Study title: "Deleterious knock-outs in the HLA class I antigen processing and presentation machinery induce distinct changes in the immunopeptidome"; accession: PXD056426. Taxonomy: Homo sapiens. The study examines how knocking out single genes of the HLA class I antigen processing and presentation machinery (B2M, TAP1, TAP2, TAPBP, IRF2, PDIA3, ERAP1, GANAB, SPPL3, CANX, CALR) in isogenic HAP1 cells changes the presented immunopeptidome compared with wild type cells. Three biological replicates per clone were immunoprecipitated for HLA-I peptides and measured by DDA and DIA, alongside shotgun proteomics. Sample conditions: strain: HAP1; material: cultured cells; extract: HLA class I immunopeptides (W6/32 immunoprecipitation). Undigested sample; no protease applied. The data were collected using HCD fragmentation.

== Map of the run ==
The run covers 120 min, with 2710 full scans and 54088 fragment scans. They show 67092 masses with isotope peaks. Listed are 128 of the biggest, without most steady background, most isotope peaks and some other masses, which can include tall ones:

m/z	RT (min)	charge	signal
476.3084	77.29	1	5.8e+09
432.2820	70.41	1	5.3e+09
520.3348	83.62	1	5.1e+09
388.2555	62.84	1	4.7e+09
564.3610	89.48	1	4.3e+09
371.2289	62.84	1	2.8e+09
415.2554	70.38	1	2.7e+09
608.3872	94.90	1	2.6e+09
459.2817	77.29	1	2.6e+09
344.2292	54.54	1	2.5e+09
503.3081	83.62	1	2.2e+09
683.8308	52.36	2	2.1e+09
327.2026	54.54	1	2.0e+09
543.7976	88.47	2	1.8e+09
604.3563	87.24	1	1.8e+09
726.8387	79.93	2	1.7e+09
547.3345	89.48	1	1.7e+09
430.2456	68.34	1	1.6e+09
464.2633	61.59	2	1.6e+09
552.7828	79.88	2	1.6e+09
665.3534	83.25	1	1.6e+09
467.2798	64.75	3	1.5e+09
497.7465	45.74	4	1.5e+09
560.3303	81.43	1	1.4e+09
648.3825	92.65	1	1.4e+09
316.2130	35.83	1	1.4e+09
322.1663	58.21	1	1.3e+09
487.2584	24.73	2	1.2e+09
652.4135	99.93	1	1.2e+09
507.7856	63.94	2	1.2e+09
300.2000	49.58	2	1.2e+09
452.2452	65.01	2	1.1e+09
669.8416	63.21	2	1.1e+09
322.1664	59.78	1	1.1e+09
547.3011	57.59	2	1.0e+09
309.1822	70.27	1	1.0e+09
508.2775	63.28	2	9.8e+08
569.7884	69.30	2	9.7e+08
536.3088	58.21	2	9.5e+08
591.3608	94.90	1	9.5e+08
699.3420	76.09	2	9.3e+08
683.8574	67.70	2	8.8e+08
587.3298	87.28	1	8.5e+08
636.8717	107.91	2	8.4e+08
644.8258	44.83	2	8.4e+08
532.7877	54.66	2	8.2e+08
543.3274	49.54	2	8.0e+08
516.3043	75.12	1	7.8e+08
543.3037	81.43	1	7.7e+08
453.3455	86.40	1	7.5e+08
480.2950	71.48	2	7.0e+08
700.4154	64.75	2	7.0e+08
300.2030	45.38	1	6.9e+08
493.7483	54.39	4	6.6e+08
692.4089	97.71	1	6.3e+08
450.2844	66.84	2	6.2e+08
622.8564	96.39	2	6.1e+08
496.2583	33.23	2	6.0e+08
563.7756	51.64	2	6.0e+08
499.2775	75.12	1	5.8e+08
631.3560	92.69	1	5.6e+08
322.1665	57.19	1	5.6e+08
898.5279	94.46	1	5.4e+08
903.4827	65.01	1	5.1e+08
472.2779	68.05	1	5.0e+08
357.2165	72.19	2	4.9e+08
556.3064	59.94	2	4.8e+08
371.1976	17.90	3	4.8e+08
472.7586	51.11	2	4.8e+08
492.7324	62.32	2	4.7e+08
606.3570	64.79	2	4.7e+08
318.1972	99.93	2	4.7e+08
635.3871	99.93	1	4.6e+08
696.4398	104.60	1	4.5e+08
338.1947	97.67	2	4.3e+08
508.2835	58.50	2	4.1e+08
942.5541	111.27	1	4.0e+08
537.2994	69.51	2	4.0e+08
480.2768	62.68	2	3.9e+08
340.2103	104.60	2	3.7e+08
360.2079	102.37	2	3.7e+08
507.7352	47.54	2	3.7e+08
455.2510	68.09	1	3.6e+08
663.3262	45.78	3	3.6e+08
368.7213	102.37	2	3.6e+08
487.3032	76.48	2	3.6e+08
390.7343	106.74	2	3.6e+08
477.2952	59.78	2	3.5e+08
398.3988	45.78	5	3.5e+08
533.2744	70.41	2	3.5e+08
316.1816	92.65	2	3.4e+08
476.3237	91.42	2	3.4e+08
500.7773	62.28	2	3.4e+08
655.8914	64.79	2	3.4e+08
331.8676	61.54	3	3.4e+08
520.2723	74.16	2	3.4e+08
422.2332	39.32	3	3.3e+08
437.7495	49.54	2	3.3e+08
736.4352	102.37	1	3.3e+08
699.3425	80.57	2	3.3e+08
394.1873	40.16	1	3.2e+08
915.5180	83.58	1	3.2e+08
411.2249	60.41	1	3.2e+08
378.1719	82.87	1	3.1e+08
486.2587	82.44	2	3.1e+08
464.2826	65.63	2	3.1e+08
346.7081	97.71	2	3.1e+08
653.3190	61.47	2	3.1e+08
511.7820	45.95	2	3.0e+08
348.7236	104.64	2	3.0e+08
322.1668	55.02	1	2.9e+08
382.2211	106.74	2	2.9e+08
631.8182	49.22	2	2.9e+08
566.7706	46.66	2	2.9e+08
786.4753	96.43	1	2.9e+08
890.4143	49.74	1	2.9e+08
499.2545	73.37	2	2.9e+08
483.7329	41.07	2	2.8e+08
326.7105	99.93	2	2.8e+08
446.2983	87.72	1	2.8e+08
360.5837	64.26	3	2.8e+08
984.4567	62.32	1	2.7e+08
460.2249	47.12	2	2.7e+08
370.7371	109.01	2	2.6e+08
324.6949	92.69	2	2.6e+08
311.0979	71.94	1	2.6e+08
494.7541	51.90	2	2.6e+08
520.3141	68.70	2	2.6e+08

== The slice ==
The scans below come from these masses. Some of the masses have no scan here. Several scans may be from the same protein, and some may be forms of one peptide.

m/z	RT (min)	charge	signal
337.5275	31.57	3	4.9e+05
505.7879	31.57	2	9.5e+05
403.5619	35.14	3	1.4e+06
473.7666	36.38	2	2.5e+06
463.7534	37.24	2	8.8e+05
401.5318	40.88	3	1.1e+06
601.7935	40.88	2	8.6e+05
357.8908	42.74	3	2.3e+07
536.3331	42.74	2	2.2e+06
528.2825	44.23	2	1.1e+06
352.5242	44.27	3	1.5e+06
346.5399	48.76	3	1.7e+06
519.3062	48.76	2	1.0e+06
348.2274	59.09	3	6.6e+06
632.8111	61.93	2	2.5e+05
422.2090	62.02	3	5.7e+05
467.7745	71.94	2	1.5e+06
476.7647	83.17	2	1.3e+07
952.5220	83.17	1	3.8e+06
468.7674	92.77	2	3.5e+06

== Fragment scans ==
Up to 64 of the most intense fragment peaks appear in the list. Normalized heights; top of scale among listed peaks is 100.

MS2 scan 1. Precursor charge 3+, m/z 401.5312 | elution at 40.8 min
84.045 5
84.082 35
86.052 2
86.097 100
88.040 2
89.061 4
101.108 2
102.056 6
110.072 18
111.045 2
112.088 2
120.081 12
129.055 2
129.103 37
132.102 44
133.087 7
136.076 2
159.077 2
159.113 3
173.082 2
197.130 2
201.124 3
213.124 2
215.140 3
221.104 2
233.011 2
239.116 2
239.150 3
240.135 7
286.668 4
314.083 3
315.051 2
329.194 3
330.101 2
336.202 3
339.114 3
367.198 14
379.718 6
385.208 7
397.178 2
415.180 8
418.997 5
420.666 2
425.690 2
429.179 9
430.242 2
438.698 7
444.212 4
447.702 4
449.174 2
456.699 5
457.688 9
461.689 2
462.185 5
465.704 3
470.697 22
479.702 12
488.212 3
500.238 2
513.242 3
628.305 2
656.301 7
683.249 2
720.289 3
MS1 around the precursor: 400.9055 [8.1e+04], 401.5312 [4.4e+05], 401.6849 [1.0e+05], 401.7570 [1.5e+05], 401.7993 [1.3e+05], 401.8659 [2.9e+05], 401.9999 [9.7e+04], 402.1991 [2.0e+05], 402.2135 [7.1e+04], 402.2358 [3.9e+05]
Interpreted peaks: 84.045 (imm E-H2O) | 84.082 (imm K-NH3) | 86.097 (imm L/I) | 88.040 (imm D) | 101.108 (a1+) | 102.056 (imm E) | 110.072 (imm H) | 132.102 (y1+) | 197.130 (TL-H2O internal) | 215.140 (TL internal) | 221.104 (HT-H2O internal) | 239.116 (HT internal) | 240.135 (b2-H2O+) | 420.666 (b7-NH3++) | 429.179 (b7++) | 444.212 (b4+) | 470.697 (b8-H2O++) | 479.702 (b8++) | 720.289 (b6+)
Call: KEADEM(ox)HTLL - 99%

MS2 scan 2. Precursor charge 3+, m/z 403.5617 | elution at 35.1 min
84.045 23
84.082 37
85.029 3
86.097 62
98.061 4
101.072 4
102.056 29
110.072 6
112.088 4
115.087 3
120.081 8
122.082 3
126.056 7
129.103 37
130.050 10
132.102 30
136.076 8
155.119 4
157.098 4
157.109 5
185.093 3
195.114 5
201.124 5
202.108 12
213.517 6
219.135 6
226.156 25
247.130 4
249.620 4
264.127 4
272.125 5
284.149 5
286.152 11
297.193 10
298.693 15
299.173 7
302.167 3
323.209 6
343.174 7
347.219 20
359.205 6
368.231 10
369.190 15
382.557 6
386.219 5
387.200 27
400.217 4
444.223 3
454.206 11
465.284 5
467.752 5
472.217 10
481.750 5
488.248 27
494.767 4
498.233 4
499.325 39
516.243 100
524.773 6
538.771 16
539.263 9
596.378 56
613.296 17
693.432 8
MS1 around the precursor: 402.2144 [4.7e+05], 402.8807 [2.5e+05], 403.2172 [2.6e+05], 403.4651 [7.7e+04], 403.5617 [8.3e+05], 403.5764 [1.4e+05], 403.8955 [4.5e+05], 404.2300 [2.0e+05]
Interpreted peaks: 84.045 (imm E-H2O) | 84.082 (imm K-NH3) | 86.097 (imm L/I) | 102.056 (imm E) | 112.088 (imm R-NH3) | 132.102 (y1+) | 195.114 (PP internal) | 226.156 (PK internal) | 249.620 (b4-H2O++) | 286.152 (b2+) | 297.193 (PKA internal) | 298.693 (y6++) | 323.209 (PPK internal) | 347.219 (y7++) | 359.205 (a3+) | 368.231 (PKAA internal) | 369.190 (b3-H2O+) | 387.200 (b3+) | 465.284 (PPKAA internal) | 488.248 (a4+) | 494.767 (b9-H2O++) | 498.233 (b4-H2O+) | 499.325 (y5+) | 516.243 (b4+) | 596.378 (y6+) | 613.296 (b5+) | 693.432 (y7+)
Call: RETEPPPKAAL - 99%

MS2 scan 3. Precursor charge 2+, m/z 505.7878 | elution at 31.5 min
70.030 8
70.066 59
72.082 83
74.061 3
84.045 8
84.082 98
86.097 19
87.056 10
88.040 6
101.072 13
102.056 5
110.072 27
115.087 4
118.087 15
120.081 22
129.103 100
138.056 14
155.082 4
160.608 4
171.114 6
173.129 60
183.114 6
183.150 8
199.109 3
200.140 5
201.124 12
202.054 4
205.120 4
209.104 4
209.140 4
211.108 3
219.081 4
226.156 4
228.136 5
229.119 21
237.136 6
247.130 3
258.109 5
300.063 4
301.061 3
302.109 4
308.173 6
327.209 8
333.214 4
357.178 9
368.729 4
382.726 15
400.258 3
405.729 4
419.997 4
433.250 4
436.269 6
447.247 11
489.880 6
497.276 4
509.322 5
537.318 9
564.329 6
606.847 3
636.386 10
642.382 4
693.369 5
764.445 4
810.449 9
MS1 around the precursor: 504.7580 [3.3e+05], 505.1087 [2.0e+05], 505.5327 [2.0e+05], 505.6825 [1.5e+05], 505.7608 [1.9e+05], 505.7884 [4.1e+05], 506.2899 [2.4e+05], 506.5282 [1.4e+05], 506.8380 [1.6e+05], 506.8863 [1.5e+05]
Interpreted peaks: 72.082 (imm V) | 84.045 (imm E-H2O) | 84.082 (imm K-NH3) | 86.097 (imm L/I) | 101.072 (imm Q) | 102.056 (imm E) | 110.072 (imm H) | 118.087 (y1+) | 173.129 (a2+) | 183.114 (b2-H2O+) | 201.124 (b2+) | 229.119 (y2-H2O+) | 247.130 (y2+) | 308.173 (AHV internal) | 357.178 (y3-H2O+) | 382.726 (b7++) | 400.258 (b4+) | 405.729 (y7++) | 436.269 (KAHV internal) | 447.247 (b8++) | 497.276 (precursor-NH3++) | 509.322 (a5+) | 537.318 (b5+) | 636.386 (b6+) | 764.445 (b7+) | 810.449 (y7+)
Call: SLKAHVQEV - 99%

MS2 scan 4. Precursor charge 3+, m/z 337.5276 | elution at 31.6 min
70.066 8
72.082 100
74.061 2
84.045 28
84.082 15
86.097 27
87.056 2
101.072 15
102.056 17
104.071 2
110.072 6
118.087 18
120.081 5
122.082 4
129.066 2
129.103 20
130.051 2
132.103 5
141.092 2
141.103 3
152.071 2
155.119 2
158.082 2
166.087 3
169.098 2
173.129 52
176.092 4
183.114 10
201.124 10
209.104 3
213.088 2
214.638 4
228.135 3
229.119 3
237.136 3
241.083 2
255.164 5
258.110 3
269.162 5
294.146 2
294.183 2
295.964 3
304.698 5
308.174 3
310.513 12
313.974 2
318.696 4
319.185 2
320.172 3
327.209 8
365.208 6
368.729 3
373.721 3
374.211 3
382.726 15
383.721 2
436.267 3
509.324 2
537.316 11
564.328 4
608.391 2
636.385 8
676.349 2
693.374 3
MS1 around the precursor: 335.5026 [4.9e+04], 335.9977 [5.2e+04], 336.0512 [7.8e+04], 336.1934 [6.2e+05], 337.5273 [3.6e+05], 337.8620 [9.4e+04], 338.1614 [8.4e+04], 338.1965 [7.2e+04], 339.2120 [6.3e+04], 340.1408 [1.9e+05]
Same neutral mass as scan 3, at another charge and at about the same time. The peaks in common include that scan's b2+, b5+, b6+, b7++ and y1+.
Interpreted peaks: 72.082 (imm V) | 84.045 (imm E-H2O) | 84.082 (imm K-NH3) | 86.097 (imm L/I) | 101.072 (imm Q) | 102.056 (imm E) | 110.072 (imm H) | 118.087 (y1+) | 173.129 (a2+) | 183.114 (b2-H2O+) | 201.124 (b2+) | 209.104 (AH internal) | 228.135 (VQ internal) | 229.119 (y2-H2O+) | 237.136 (HV internal) | 258.110 (QE internal) | 269.162 (b5++) | 308.174 (AHV internal) | 318.696 (b6++) | 373.721 (b7-H2O++) | 374.211 (b7-NH3++) | 382.726 (b7++) | 436.267 (KAHV internal) | 509.324 (a5+) | 537.316 (b5+) | 608.391 (a6+) | 636.385 (b6+)
Call: SLKAHVQEV - 99%

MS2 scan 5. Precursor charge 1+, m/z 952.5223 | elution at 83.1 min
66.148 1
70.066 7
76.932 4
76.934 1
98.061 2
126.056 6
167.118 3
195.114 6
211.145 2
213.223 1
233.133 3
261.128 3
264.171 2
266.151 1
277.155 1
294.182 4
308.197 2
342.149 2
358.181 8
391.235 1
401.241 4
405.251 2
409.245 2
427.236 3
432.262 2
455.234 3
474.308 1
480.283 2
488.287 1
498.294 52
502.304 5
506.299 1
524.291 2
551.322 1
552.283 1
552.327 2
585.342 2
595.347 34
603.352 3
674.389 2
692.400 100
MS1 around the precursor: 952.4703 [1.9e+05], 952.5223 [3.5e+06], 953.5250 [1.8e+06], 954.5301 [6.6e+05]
Interpreted peaks: 70.066 (imm P) | 167.118 (PP-CO internal) | 195.114 (PP internal) | 211.145 (LP internal) | 233.133 (a2+) | 261.128 (b2+) | 294.182 (b3-CH4SO+) | 308.197 (LPP internal) | 358.181 (b3+) | 391.235 (b4-CH4SO+) | 401.241 (y4+) | 405.251 (LPPP internal) | 409.245 (PPLT internal) | 427.236 (a4+) | 455.234 (b4+) | 480.283 (y5-H2O+) | 488.287 (b5-CH4SO+) | 498.294 (y5+) | 502.304 (PPPPL internal) | 506.299 (PPPLT internal) | 524.291 (a5+) | 552.283 (b5+) | 585.342 (b6-CH4SO+) | 595.347 (y6+) | 603.352 (PPPPLT internal) | 674.389 (y7-H2O+) | 692.400 (y7+)
Call: M(ox)LPPPPLTA - 99%

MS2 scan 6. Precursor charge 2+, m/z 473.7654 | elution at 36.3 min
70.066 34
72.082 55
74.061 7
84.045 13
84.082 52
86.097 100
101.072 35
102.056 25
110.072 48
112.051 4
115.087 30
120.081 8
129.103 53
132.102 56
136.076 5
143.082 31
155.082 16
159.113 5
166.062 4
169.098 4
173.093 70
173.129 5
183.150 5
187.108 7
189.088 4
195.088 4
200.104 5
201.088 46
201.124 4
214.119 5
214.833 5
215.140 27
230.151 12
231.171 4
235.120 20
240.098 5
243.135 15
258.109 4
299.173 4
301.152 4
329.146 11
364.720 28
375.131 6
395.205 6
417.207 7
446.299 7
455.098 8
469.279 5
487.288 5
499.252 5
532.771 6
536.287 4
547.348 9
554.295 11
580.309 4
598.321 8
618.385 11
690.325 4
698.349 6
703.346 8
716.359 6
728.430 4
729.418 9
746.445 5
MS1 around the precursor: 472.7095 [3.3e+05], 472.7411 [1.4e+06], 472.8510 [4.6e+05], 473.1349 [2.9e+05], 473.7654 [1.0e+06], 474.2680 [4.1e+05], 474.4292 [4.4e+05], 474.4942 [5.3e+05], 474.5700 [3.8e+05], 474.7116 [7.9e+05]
Interpreted peaks: 72.082 (imm V) | 74.061 (imm T) | 84.045 (imm E-H2O) | 84.082 (imm K-NH3) | 86.097 (imm L/I) | 101.072 (imm Q) | 102.056 (imm E) | 132.102 (y1+) | 159.113 (SV-CO internal) | 169.098 (SV-H2O internal) | 173.093 (a2+) | 187.108 (SV internal) | 200.104 (QA internal) | 201.088 (b2+) | 215.140 (y4-NH3++) | 230.151 (TK internal) | 231.171 (y2+) | 240.098 (EQ-H2O internal) | 258.109 (EQ internal) | 301.152 (a3+) | 329.146 (b3+) | 364.720 (y7-H2O++) | 446.299 (y4+) | 547.348 (y5+) | 618.385 (y6+) | 698.349 (b7-H2O+) | 716.359 (b7+) | 728.430 (y7-H2O+) | 729.418 (y7-NH3+) | 746.445 (y7+)
Call: AEQATKSVL - 99%

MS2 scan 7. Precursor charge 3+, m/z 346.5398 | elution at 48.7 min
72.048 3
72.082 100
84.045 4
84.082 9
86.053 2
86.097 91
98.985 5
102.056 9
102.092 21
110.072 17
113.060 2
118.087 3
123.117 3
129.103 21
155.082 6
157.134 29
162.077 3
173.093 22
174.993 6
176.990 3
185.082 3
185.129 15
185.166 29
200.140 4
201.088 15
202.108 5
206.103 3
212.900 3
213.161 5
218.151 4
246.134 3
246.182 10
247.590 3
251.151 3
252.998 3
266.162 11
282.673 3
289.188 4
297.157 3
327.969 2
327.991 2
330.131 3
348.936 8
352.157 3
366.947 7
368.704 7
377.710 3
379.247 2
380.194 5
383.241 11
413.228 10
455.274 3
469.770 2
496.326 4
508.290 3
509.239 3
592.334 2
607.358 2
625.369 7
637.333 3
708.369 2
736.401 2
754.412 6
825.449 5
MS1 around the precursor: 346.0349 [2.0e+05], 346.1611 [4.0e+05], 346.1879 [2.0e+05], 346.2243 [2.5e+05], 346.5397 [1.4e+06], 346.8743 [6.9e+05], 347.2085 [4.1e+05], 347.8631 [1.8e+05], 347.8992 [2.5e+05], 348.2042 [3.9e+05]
Interpreted peaks: 72.082 (imm V) | 84.045 (imm E-H2O) | 84.082 (imm K-NH3) | 86.097 (imm L/I) | 102.056 (imm E) | 110.072 (imm H) | 118.087 (y1+) | 157.134 (LA-CO internal) | 173.093 (AE-CO internal) | 185.129 (LA internal) | 185.166 (a2+) | 201.088 (AE internal) | 213.161 (b2+) | 246.182 (y2+) | 251.151 (LH internal) | 266.162 (HK internal) | 330.131 (AEE internal) | 368.704 (y6-H2O++) | 377.710 (y6++) | 379.247 (LHK internal) | 380.194 (ELH internal) | 383.241 (y3+) | 413.228 (y7++) | 469.770 (y8++) | 496.326 (y4+) | 508.290 (ELHK internal) | 509.239 (EELH internal) | 607.358 (y5-H2O+) | 625.369 (y5+) | 736.401 (y6-H2O+) | 754.412 (y6+) | 825.449 (y7+)
Call: VLAEELHKV - 99%

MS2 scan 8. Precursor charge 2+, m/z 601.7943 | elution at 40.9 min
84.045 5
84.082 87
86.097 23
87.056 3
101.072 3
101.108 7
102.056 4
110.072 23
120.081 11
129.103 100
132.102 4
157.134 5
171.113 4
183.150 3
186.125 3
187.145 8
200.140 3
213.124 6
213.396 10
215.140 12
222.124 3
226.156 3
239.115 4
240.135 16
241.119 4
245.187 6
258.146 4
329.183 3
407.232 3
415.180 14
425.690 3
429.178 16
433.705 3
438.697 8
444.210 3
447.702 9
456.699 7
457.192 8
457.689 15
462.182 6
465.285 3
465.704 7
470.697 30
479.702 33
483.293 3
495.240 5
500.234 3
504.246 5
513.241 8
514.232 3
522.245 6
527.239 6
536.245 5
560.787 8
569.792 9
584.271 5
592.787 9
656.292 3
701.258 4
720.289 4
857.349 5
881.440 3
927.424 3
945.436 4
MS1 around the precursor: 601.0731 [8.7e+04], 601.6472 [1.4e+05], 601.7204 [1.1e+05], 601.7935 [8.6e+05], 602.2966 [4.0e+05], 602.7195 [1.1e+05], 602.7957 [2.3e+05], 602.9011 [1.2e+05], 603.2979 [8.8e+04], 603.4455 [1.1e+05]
The same neutral mass as scan 1, in a different charge state and at about the same time. Shared peaks include scan 1's b4+, b6+, b7++, b8++ and y1+.
Interpreted peaks: 84.045 (imm E-H2O) | 84.082 (imm K-NH3) | 86.097 (imm L/I) | 101.108 (a1+) | 102.056 (imm E) | 110.072 (imm H) | 132.102 (y1+) | 240.135 (b2-H2O+) | 241.119 (b2-NH3+) | 245.187 (y2+) | 258.146 (b2+) | 329.183 (b3+) | 429.178 (b7++) | 444.210 (b4+) | 465.285 (y4-H2O+) | 470.697 (b8-H2O++) | 479.702 (b8++) | 483.293 (y4+) | 527.239 (b9-H2O++) | 536.245 (b9++) | 569.792 (precursor-CH4SO++) | 592.787 (precursor-H2O++) | 656.292 (b6-CH4SO+) | 720.289 (b6+) | 857.349 (b7+) | 881.440 (y8-CH4SO+) | 927.424 (y8-H2O+) | 945.436 (y8+)
Call: KEADEM(ox)HTLL - 99%

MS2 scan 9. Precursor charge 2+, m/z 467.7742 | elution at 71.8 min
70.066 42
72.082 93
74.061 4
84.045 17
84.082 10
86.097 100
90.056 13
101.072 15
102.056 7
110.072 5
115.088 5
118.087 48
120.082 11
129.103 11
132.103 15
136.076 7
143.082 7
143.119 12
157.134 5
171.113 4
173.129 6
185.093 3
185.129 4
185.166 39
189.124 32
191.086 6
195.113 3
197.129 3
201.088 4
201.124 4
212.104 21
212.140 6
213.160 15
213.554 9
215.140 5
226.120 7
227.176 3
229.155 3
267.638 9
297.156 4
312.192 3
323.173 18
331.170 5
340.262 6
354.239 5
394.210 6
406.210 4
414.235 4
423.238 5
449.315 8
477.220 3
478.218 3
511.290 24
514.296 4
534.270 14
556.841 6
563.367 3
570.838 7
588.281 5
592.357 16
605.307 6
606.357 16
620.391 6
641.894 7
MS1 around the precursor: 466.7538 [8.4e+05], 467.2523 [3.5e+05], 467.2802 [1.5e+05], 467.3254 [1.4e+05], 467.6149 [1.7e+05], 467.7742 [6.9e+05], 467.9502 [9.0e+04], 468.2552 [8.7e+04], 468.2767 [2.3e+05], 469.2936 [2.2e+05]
Interpreted peaks: 70.066 (imm P) | 72.082 (imm V) | 84.045 (imm Q-NH3) | 86.097 (imm L/I) | 101.072 (imm Q) | 118.087 (y1+) | 171.113 (y2-H2O+) | 185.166 (a2+) | 189.124 (y2+) | 195.113 (PP internal) | 212.104 (PN internal) | 213.160 (b2+) | 226.120 (PQ internal) | 297.156 (PQA internal) | 323.173 (PPQ internal) | 394.210 (PPQA internal) | 406.210 (PNPP internal) | 414.235 (y4+) | 511.290 (y5+) | 534.270 (PNPPQ internal) | 605.307 (PNPPQA internal)
Call: VLPNPPQAV - 99%

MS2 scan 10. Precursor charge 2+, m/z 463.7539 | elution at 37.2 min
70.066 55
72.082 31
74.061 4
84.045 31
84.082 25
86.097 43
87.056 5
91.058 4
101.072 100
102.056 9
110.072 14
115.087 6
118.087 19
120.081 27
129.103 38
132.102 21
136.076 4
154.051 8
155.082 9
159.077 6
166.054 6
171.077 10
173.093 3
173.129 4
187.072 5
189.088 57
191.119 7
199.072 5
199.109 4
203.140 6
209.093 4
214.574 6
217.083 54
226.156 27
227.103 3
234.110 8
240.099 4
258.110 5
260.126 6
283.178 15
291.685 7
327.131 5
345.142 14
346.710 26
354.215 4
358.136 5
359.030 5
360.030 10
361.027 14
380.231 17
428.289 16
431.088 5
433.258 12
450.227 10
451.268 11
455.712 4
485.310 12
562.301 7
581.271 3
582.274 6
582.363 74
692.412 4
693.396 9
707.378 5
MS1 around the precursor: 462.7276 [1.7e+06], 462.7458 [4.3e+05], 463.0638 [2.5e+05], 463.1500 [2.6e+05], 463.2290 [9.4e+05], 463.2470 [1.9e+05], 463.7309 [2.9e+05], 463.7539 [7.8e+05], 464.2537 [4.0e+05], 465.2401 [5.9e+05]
Interpreted peaks: 70.066 (imm P) | 84.045 (imm E-H2O) | 84.082 (imm K-NH3) | 86.097 (imm L/I) | 101.072 (imm Q) | 102.056 (imm E) | 132.102 (y1+) | 189.088 (a2+) | 199.072 (b2-H2O+) | 203.140 (y2+) | 217.083 (b2+) | 283.178 (GPK internal) | 291.685 (y6++) | 327.131 (b3-H2O+) | 345.142 (b3+) | 354.215 (GPKA internal) | 380.231 (PGPK internal) | 428.289 (y4+) | 451.268 (PGPKA internal) | 485.310 (y5+) | 582.363 (y6+) | 693.396 (y7-NH3+)
Call: SEQPGPKAL - 99%

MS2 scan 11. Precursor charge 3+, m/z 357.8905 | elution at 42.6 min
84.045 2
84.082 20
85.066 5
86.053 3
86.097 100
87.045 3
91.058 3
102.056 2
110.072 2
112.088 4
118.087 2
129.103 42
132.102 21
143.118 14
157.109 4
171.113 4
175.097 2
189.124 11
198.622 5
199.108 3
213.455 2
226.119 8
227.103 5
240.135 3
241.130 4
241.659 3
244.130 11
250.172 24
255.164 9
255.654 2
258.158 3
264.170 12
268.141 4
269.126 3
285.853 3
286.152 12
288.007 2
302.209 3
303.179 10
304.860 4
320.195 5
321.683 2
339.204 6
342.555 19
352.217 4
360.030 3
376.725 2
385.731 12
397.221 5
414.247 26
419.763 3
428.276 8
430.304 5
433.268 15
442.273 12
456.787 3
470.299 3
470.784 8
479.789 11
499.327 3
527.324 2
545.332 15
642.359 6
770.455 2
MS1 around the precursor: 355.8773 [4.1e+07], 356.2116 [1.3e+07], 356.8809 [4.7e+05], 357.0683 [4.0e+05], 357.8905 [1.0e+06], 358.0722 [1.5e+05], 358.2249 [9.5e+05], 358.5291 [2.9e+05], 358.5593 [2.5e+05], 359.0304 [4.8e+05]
Interpreted peaks: 84.045 (imm E-H2O) | 84.082 (imm K-NH3) | 86.097 (imm L/I) | 102.056 (imm E) | 112.088 (imm R-NH3) | 132.102 (y1+) | 171.113 (y2-H2O+) | 189.124 (y2+) | 198.622 (b3-H2O++) | 244.130 (DK internal) | 255.164 (b4-H2O++) | 255.654 (b4-NH3++) | 258.158 (a2+) | 264.170 (b4++) | 268.141 (b2-H2O+) | 269.126 (b2-NH3+) | 286.152 (b2+) | 302.209 (y3+) | 321.683 (b5++) | 352.217 (precursor-NH3+++) | 376.725 (b6-H2O++) | 385.731 (b6++) | 397.221 (b3-NH3+) | 414.247 (b3+) | 430.304 (y4+) | 433.268 (b7-H2O++) | 442.273 (b7++) | 470.299 (LDKI internal) | 470.784 (b8++) | 545.332 (y5+) | 642.359 (b5+) | 770.455 (b6+)
Call: REKLDKIGL - 99%

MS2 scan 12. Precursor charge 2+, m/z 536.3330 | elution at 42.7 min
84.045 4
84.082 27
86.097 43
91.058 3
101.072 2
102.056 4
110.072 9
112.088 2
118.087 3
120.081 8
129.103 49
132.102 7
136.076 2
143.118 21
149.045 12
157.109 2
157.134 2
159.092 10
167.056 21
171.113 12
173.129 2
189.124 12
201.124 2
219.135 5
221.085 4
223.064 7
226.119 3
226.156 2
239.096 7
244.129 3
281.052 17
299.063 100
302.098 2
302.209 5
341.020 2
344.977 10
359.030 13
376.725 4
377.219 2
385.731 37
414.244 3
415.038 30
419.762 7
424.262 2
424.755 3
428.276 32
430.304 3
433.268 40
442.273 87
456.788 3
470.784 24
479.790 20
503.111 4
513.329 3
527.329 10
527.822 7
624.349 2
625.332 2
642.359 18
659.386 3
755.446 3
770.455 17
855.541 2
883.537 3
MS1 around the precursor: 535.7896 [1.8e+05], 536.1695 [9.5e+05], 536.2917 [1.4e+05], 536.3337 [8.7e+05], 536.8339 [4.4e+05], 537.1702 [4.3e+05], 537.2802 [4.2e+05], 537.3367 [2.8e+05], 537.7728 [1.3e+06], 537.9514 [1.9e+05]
Same neutral mass as scan 11, in a different charge state and at about the same time. The peaks in common include that scan's b6+, b6++, b7++, b8++, y1+, y2+, y3+ and y4+.
Interpreted peaks: 84.045 (imm E-H2O) | 84.082 (imm K-NH3) | 86.097 (imm L/I) | 102.056 (imm E) | 112.088 (imm R-NH3) | 132.102 (y1+) | 171.113 (y2-H2O+) | 189.124 (y2+) | 244.129 (DK internal) | 302.209 (y3+) | 376.725 (b6-H2O++) | 377.219 (b6-NH3++) | 385.731 (b6++) | 414.244 (b3+) | 430.304 (y4+) | 433.268 (b7-H2O++) | 442.273 (b7++) | 470.784 (b8++) | 527.329 (b4+) | 527.822 (precursor-NH3++) | 624.349 (b5-H2O+) | 625.332 (b5-NH3+) | 642.359 (b5+) | 770.455 (b6+) | 855.541 (a7+) | 883.537 (b7+)
Call: REKLDKIGL - 75%; else KRLDEKLGI - 20%
Another sequence also explains some of the peaks.

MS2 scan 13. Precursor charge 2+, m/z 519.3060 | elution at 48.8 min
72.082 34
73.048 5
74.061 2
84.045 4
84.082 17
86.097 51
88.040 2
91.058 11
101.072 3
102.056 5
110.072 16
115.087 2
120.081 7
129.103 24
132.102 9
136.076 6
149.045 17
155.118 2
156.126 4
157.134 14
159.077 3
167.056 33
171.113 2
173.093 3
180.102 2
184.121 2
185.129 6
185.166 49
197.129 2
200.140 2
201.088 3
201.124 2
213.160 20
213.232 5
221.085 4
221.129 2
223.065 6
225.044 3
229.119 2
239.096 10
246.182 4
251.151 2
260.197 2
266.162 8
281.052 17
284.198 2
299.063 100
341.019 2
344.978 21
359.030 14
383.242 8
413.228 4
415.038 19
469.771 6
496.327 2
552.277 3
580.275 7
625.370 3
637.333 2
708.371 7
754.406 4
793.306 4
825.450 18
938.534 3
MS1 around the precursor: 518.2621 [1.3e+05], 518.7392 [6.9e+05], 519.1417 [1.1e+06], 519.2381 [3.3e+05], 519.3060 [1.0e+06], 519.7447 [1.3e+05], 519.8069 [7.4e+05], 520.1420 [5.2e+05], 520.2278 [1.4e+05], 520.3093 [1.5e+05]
Same neutral mass as scan 7, in a different charge state and at about the same time. Shared peaks include that scan's y2+, y3+, y4+, y5+, y6+, y7+, y7++ and y8++.
Interpreted peaks: 72.082 (imm V) | 84.045 (imm E-H2O) | 84.082 (imm K-NH3) | 86.097 (imm L/I) | 102.056 (imm E) | 110.072 (imm H) | 185.166 (a2+) | 213.160 (b2+) | 246.182 (y2+) | 284.198 (b3+) | 383.242 (y3+) | 413.228 (y7++) | 469.771 (y8++) | 496.327 (y4+) | 625.370 (y5+) | 754.406 (y6+) | 825.450 (y7+) | 938.534 (y8+)
Call: VLAEELHKV - 99%

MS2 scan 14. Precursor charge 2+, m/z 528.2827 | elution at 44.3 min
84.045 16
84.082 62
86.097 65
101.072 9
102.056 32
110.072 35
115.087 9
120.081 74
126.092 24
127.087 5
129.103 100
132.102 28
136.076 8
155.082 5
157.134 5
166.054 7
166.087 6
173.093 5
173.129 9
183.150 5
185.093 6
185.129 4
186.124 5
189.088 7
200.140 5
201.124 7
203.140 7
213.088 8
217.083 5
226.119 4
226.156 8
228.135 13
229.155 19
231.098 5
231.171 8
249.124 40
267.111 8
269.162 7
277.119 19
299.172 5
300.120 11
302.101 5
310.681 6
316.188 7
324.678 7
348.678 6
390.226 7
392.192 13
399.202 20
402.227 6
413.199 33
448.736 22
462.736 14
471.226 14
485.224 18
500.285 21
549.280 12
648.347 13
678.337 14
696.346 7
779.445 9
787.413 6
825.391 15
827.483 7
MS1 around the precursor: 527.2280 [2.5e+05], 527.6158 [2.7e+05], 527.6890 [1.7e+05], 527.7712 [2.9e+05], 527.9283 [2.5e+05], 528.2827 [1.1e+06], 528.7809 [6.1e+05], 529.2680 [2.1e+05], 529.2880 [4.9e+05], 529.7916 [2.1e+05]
Interpreted peaks: 84.045 (imm E-H2O) | 84.082 (imm K-NH3) | 86.097 (imm L/I) | 102.056 (imm E) | 110.072 (imm H) | 120.081 (imm F) | 132.102 (y1+) | 231.171 (y2+) | 249.124 (a2+) | 277.119 (b2+) | 348.678 (b6++) | 390.226 (y7++) | 413.199 (b7++) | 462.736 (b8++) | 678.337 (b6-H2O+) | 696.346 (b6+) | 779.445 (y7+) | 825.391 (b7+)
Call: FEGPKHEVL - 95%

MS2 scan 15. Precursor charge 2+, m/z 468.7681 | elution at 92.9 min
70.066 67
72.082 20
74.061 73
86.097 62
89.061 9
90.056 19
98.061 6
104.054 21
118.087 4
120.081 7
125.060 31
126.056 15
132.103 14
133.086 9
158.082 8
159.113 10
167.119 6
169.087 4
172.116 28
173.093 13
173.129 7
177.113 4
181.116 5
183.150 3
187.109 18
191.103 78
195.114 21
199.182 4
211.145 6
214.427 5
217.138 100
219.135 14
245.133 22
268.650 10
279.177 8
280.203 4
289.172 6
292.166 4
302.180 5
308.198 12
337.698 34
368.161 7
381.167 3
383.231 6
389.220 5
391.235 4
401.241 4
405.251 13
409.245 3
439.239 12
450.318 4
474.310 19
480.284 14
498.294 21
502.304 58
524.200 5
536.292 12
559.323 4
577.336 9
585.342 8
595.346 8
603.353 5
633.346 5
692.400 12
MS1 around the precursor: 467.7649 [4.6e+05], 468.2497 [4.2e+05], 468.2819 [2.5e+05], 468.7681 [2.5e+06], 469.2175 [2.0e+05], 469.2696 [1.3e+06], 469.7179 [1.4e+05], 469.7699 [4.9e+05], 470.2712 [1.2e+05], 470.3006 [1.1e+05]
Compared with scan 5, the neutral mass is about 15.99 Da lighter. Shared peaks include that scan's y4+, y5+, y6+ and y7+. Moved by the same mass: scan 5's b2+ to 245.133, b4+ to 439.239, b5+ to 536.292.
Interpreted peaks: 70.066 (imm P) | 74.061 (imm T) | 86.097 (imm L/I) | 90.056 (y1+) | 104.054 (imm M) | 167.119 (PP-CO internal) | 173.093 (y2-H2O+) | 183.150 (LP-CO internal) | 191.103 (y2+) | 195.114 (PP internal) | 211.145 (LP internal) | 217.138 (a2+) | 245.133 (b2+) | 292.166 (PPP internal) | 308.198 (LPP internal) | 383.231 (y4-H2O+) | 389.220 (PPPP internal) | 401.241 (y4+) | 405.251 (LPPP internal) | 409.245 (PPLT internal) | 439.239 (b4+) | 480.284 (y5-H2O+) | 498.294 (y5+) | 502.304 (PPPPL internal) | 536.292 (b5+) | 577.336 (y6-H2O+) | 595.346 (y6+) | 603.353 (PPPPLT internal) | 633.346 (b6+) | 692.400 (y7+)
Call: MLPPPPLTA - 99%

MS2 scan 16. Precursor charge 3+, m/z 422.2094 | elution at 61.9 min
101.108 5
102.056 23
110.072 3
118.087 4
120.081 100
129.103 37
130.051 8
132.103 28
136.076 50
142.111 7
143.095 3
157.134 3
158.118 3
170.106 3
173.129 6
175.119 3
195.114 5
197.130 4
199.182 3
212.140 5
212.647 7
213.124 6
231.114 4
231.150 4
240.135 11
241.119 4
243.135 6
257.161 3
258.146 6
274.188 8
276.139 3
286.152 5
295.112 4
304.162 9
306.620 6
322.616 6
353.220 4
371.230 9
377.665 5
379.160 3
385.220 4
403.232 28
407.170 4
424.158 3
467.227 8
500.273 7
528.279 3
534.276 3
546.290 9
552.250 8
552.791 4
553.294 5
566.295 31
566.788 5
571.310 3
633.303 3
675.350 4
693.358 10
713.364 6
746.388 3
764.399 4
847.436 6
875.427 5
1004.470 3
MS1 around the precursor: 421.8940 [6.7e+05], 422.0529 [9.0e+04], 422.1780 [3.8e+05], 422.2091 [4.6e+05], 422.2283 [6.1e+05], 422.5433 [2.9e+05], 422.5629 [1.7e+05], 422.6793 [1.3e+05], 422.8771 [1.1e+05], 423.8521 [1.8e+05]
Interpreted peaks: 101.108 (a1+) | 102.056 (imm E) | 118.087 (y1+) | 120.081 (imm F) | 136.076 (imm Y) | 212.140 (b2-CH4SO+) | 257.161 (y2-NH3+) | 274.188 (y2+) | 276.139 (b2+) | 286.152 (ER internal) | 295.112 (M(ox)F internal) | 385.220 (y3-H2O+) | 403.232 (y3+) | 424.158 (M(ox)FE internal) | 552.250 (b4+) | 566.295 (y4+) | 713.364 (y5+)
Call: KM(ox)FEFYERV - 98%

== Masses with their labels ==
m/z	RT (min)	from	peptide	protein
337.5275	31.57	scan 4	SLKAHVQEV	KTN1
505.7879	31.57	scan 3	SLKAHVQEV	KTN1
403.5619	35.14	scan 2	RETEPPPKAAL	LIG1
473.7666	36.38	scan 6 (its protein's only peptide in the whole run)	AEQATKSVL	ACP1 (rests on one peptide)
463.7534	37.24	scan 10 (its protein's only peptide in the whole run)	SEQPGPKAL	PCLO (rests on one peptide)
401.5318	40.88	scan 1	KEADEM(ox)HTLL	KTN1
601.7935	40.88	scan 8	KEADEM(ox)HTLL	KTN1
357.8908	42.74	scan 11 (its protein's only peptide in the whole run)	REKLDKIGL	TFAP2A (or a close relative) (rests on one peptide)
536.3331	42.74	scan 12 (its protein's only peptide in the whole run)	REKLDKIGL (uncertain)	TFAP2A (or a close relative), if the peptide is right (rests on one peptide)
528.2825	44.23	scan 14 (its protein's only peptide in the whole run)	FEGPKHEVL	DHX40 (rests on one peptide)
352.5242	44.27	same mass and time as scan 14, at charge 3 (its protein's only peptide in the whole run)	FEGPKHEVL	DHX40 (rests on one peptide)
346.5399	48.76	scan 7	VLAEELHKV	KTN1
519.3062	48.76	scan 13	VLAEELHKV	KTN1
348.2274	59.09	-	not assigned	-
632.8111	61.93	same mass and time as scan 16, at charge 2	KM(ox)FEFYERV	NDUFS2
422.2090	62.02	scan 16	KM(ox)FEFYERV	NDUFS2
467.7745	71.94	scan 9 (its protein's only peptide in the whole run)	VLPNPPQAV	SKA3 (rests on one peptide)
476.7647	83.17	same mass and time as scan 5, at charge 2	M(ox)LPPPPLTA	LIG1
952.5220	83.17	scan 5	M(ox)LPPPPLTA	LIG1
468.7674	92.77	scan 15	MLPPPPLTA	LIG1

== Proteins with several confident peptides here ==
- Scans 1, 3, 4, 7, 8 and 13: 3 peptides of Kinectin (KTN1, Q86UP2). These scans cover residues 600-608, 906-914 and 1123-1132 of its 1357 residues.
- Scans 2, 5 and 15: 2 peptides of DNA ligase 1 (LIG1, P18858). These scans cover residues 29-39 and 393-401 of its 919 residues.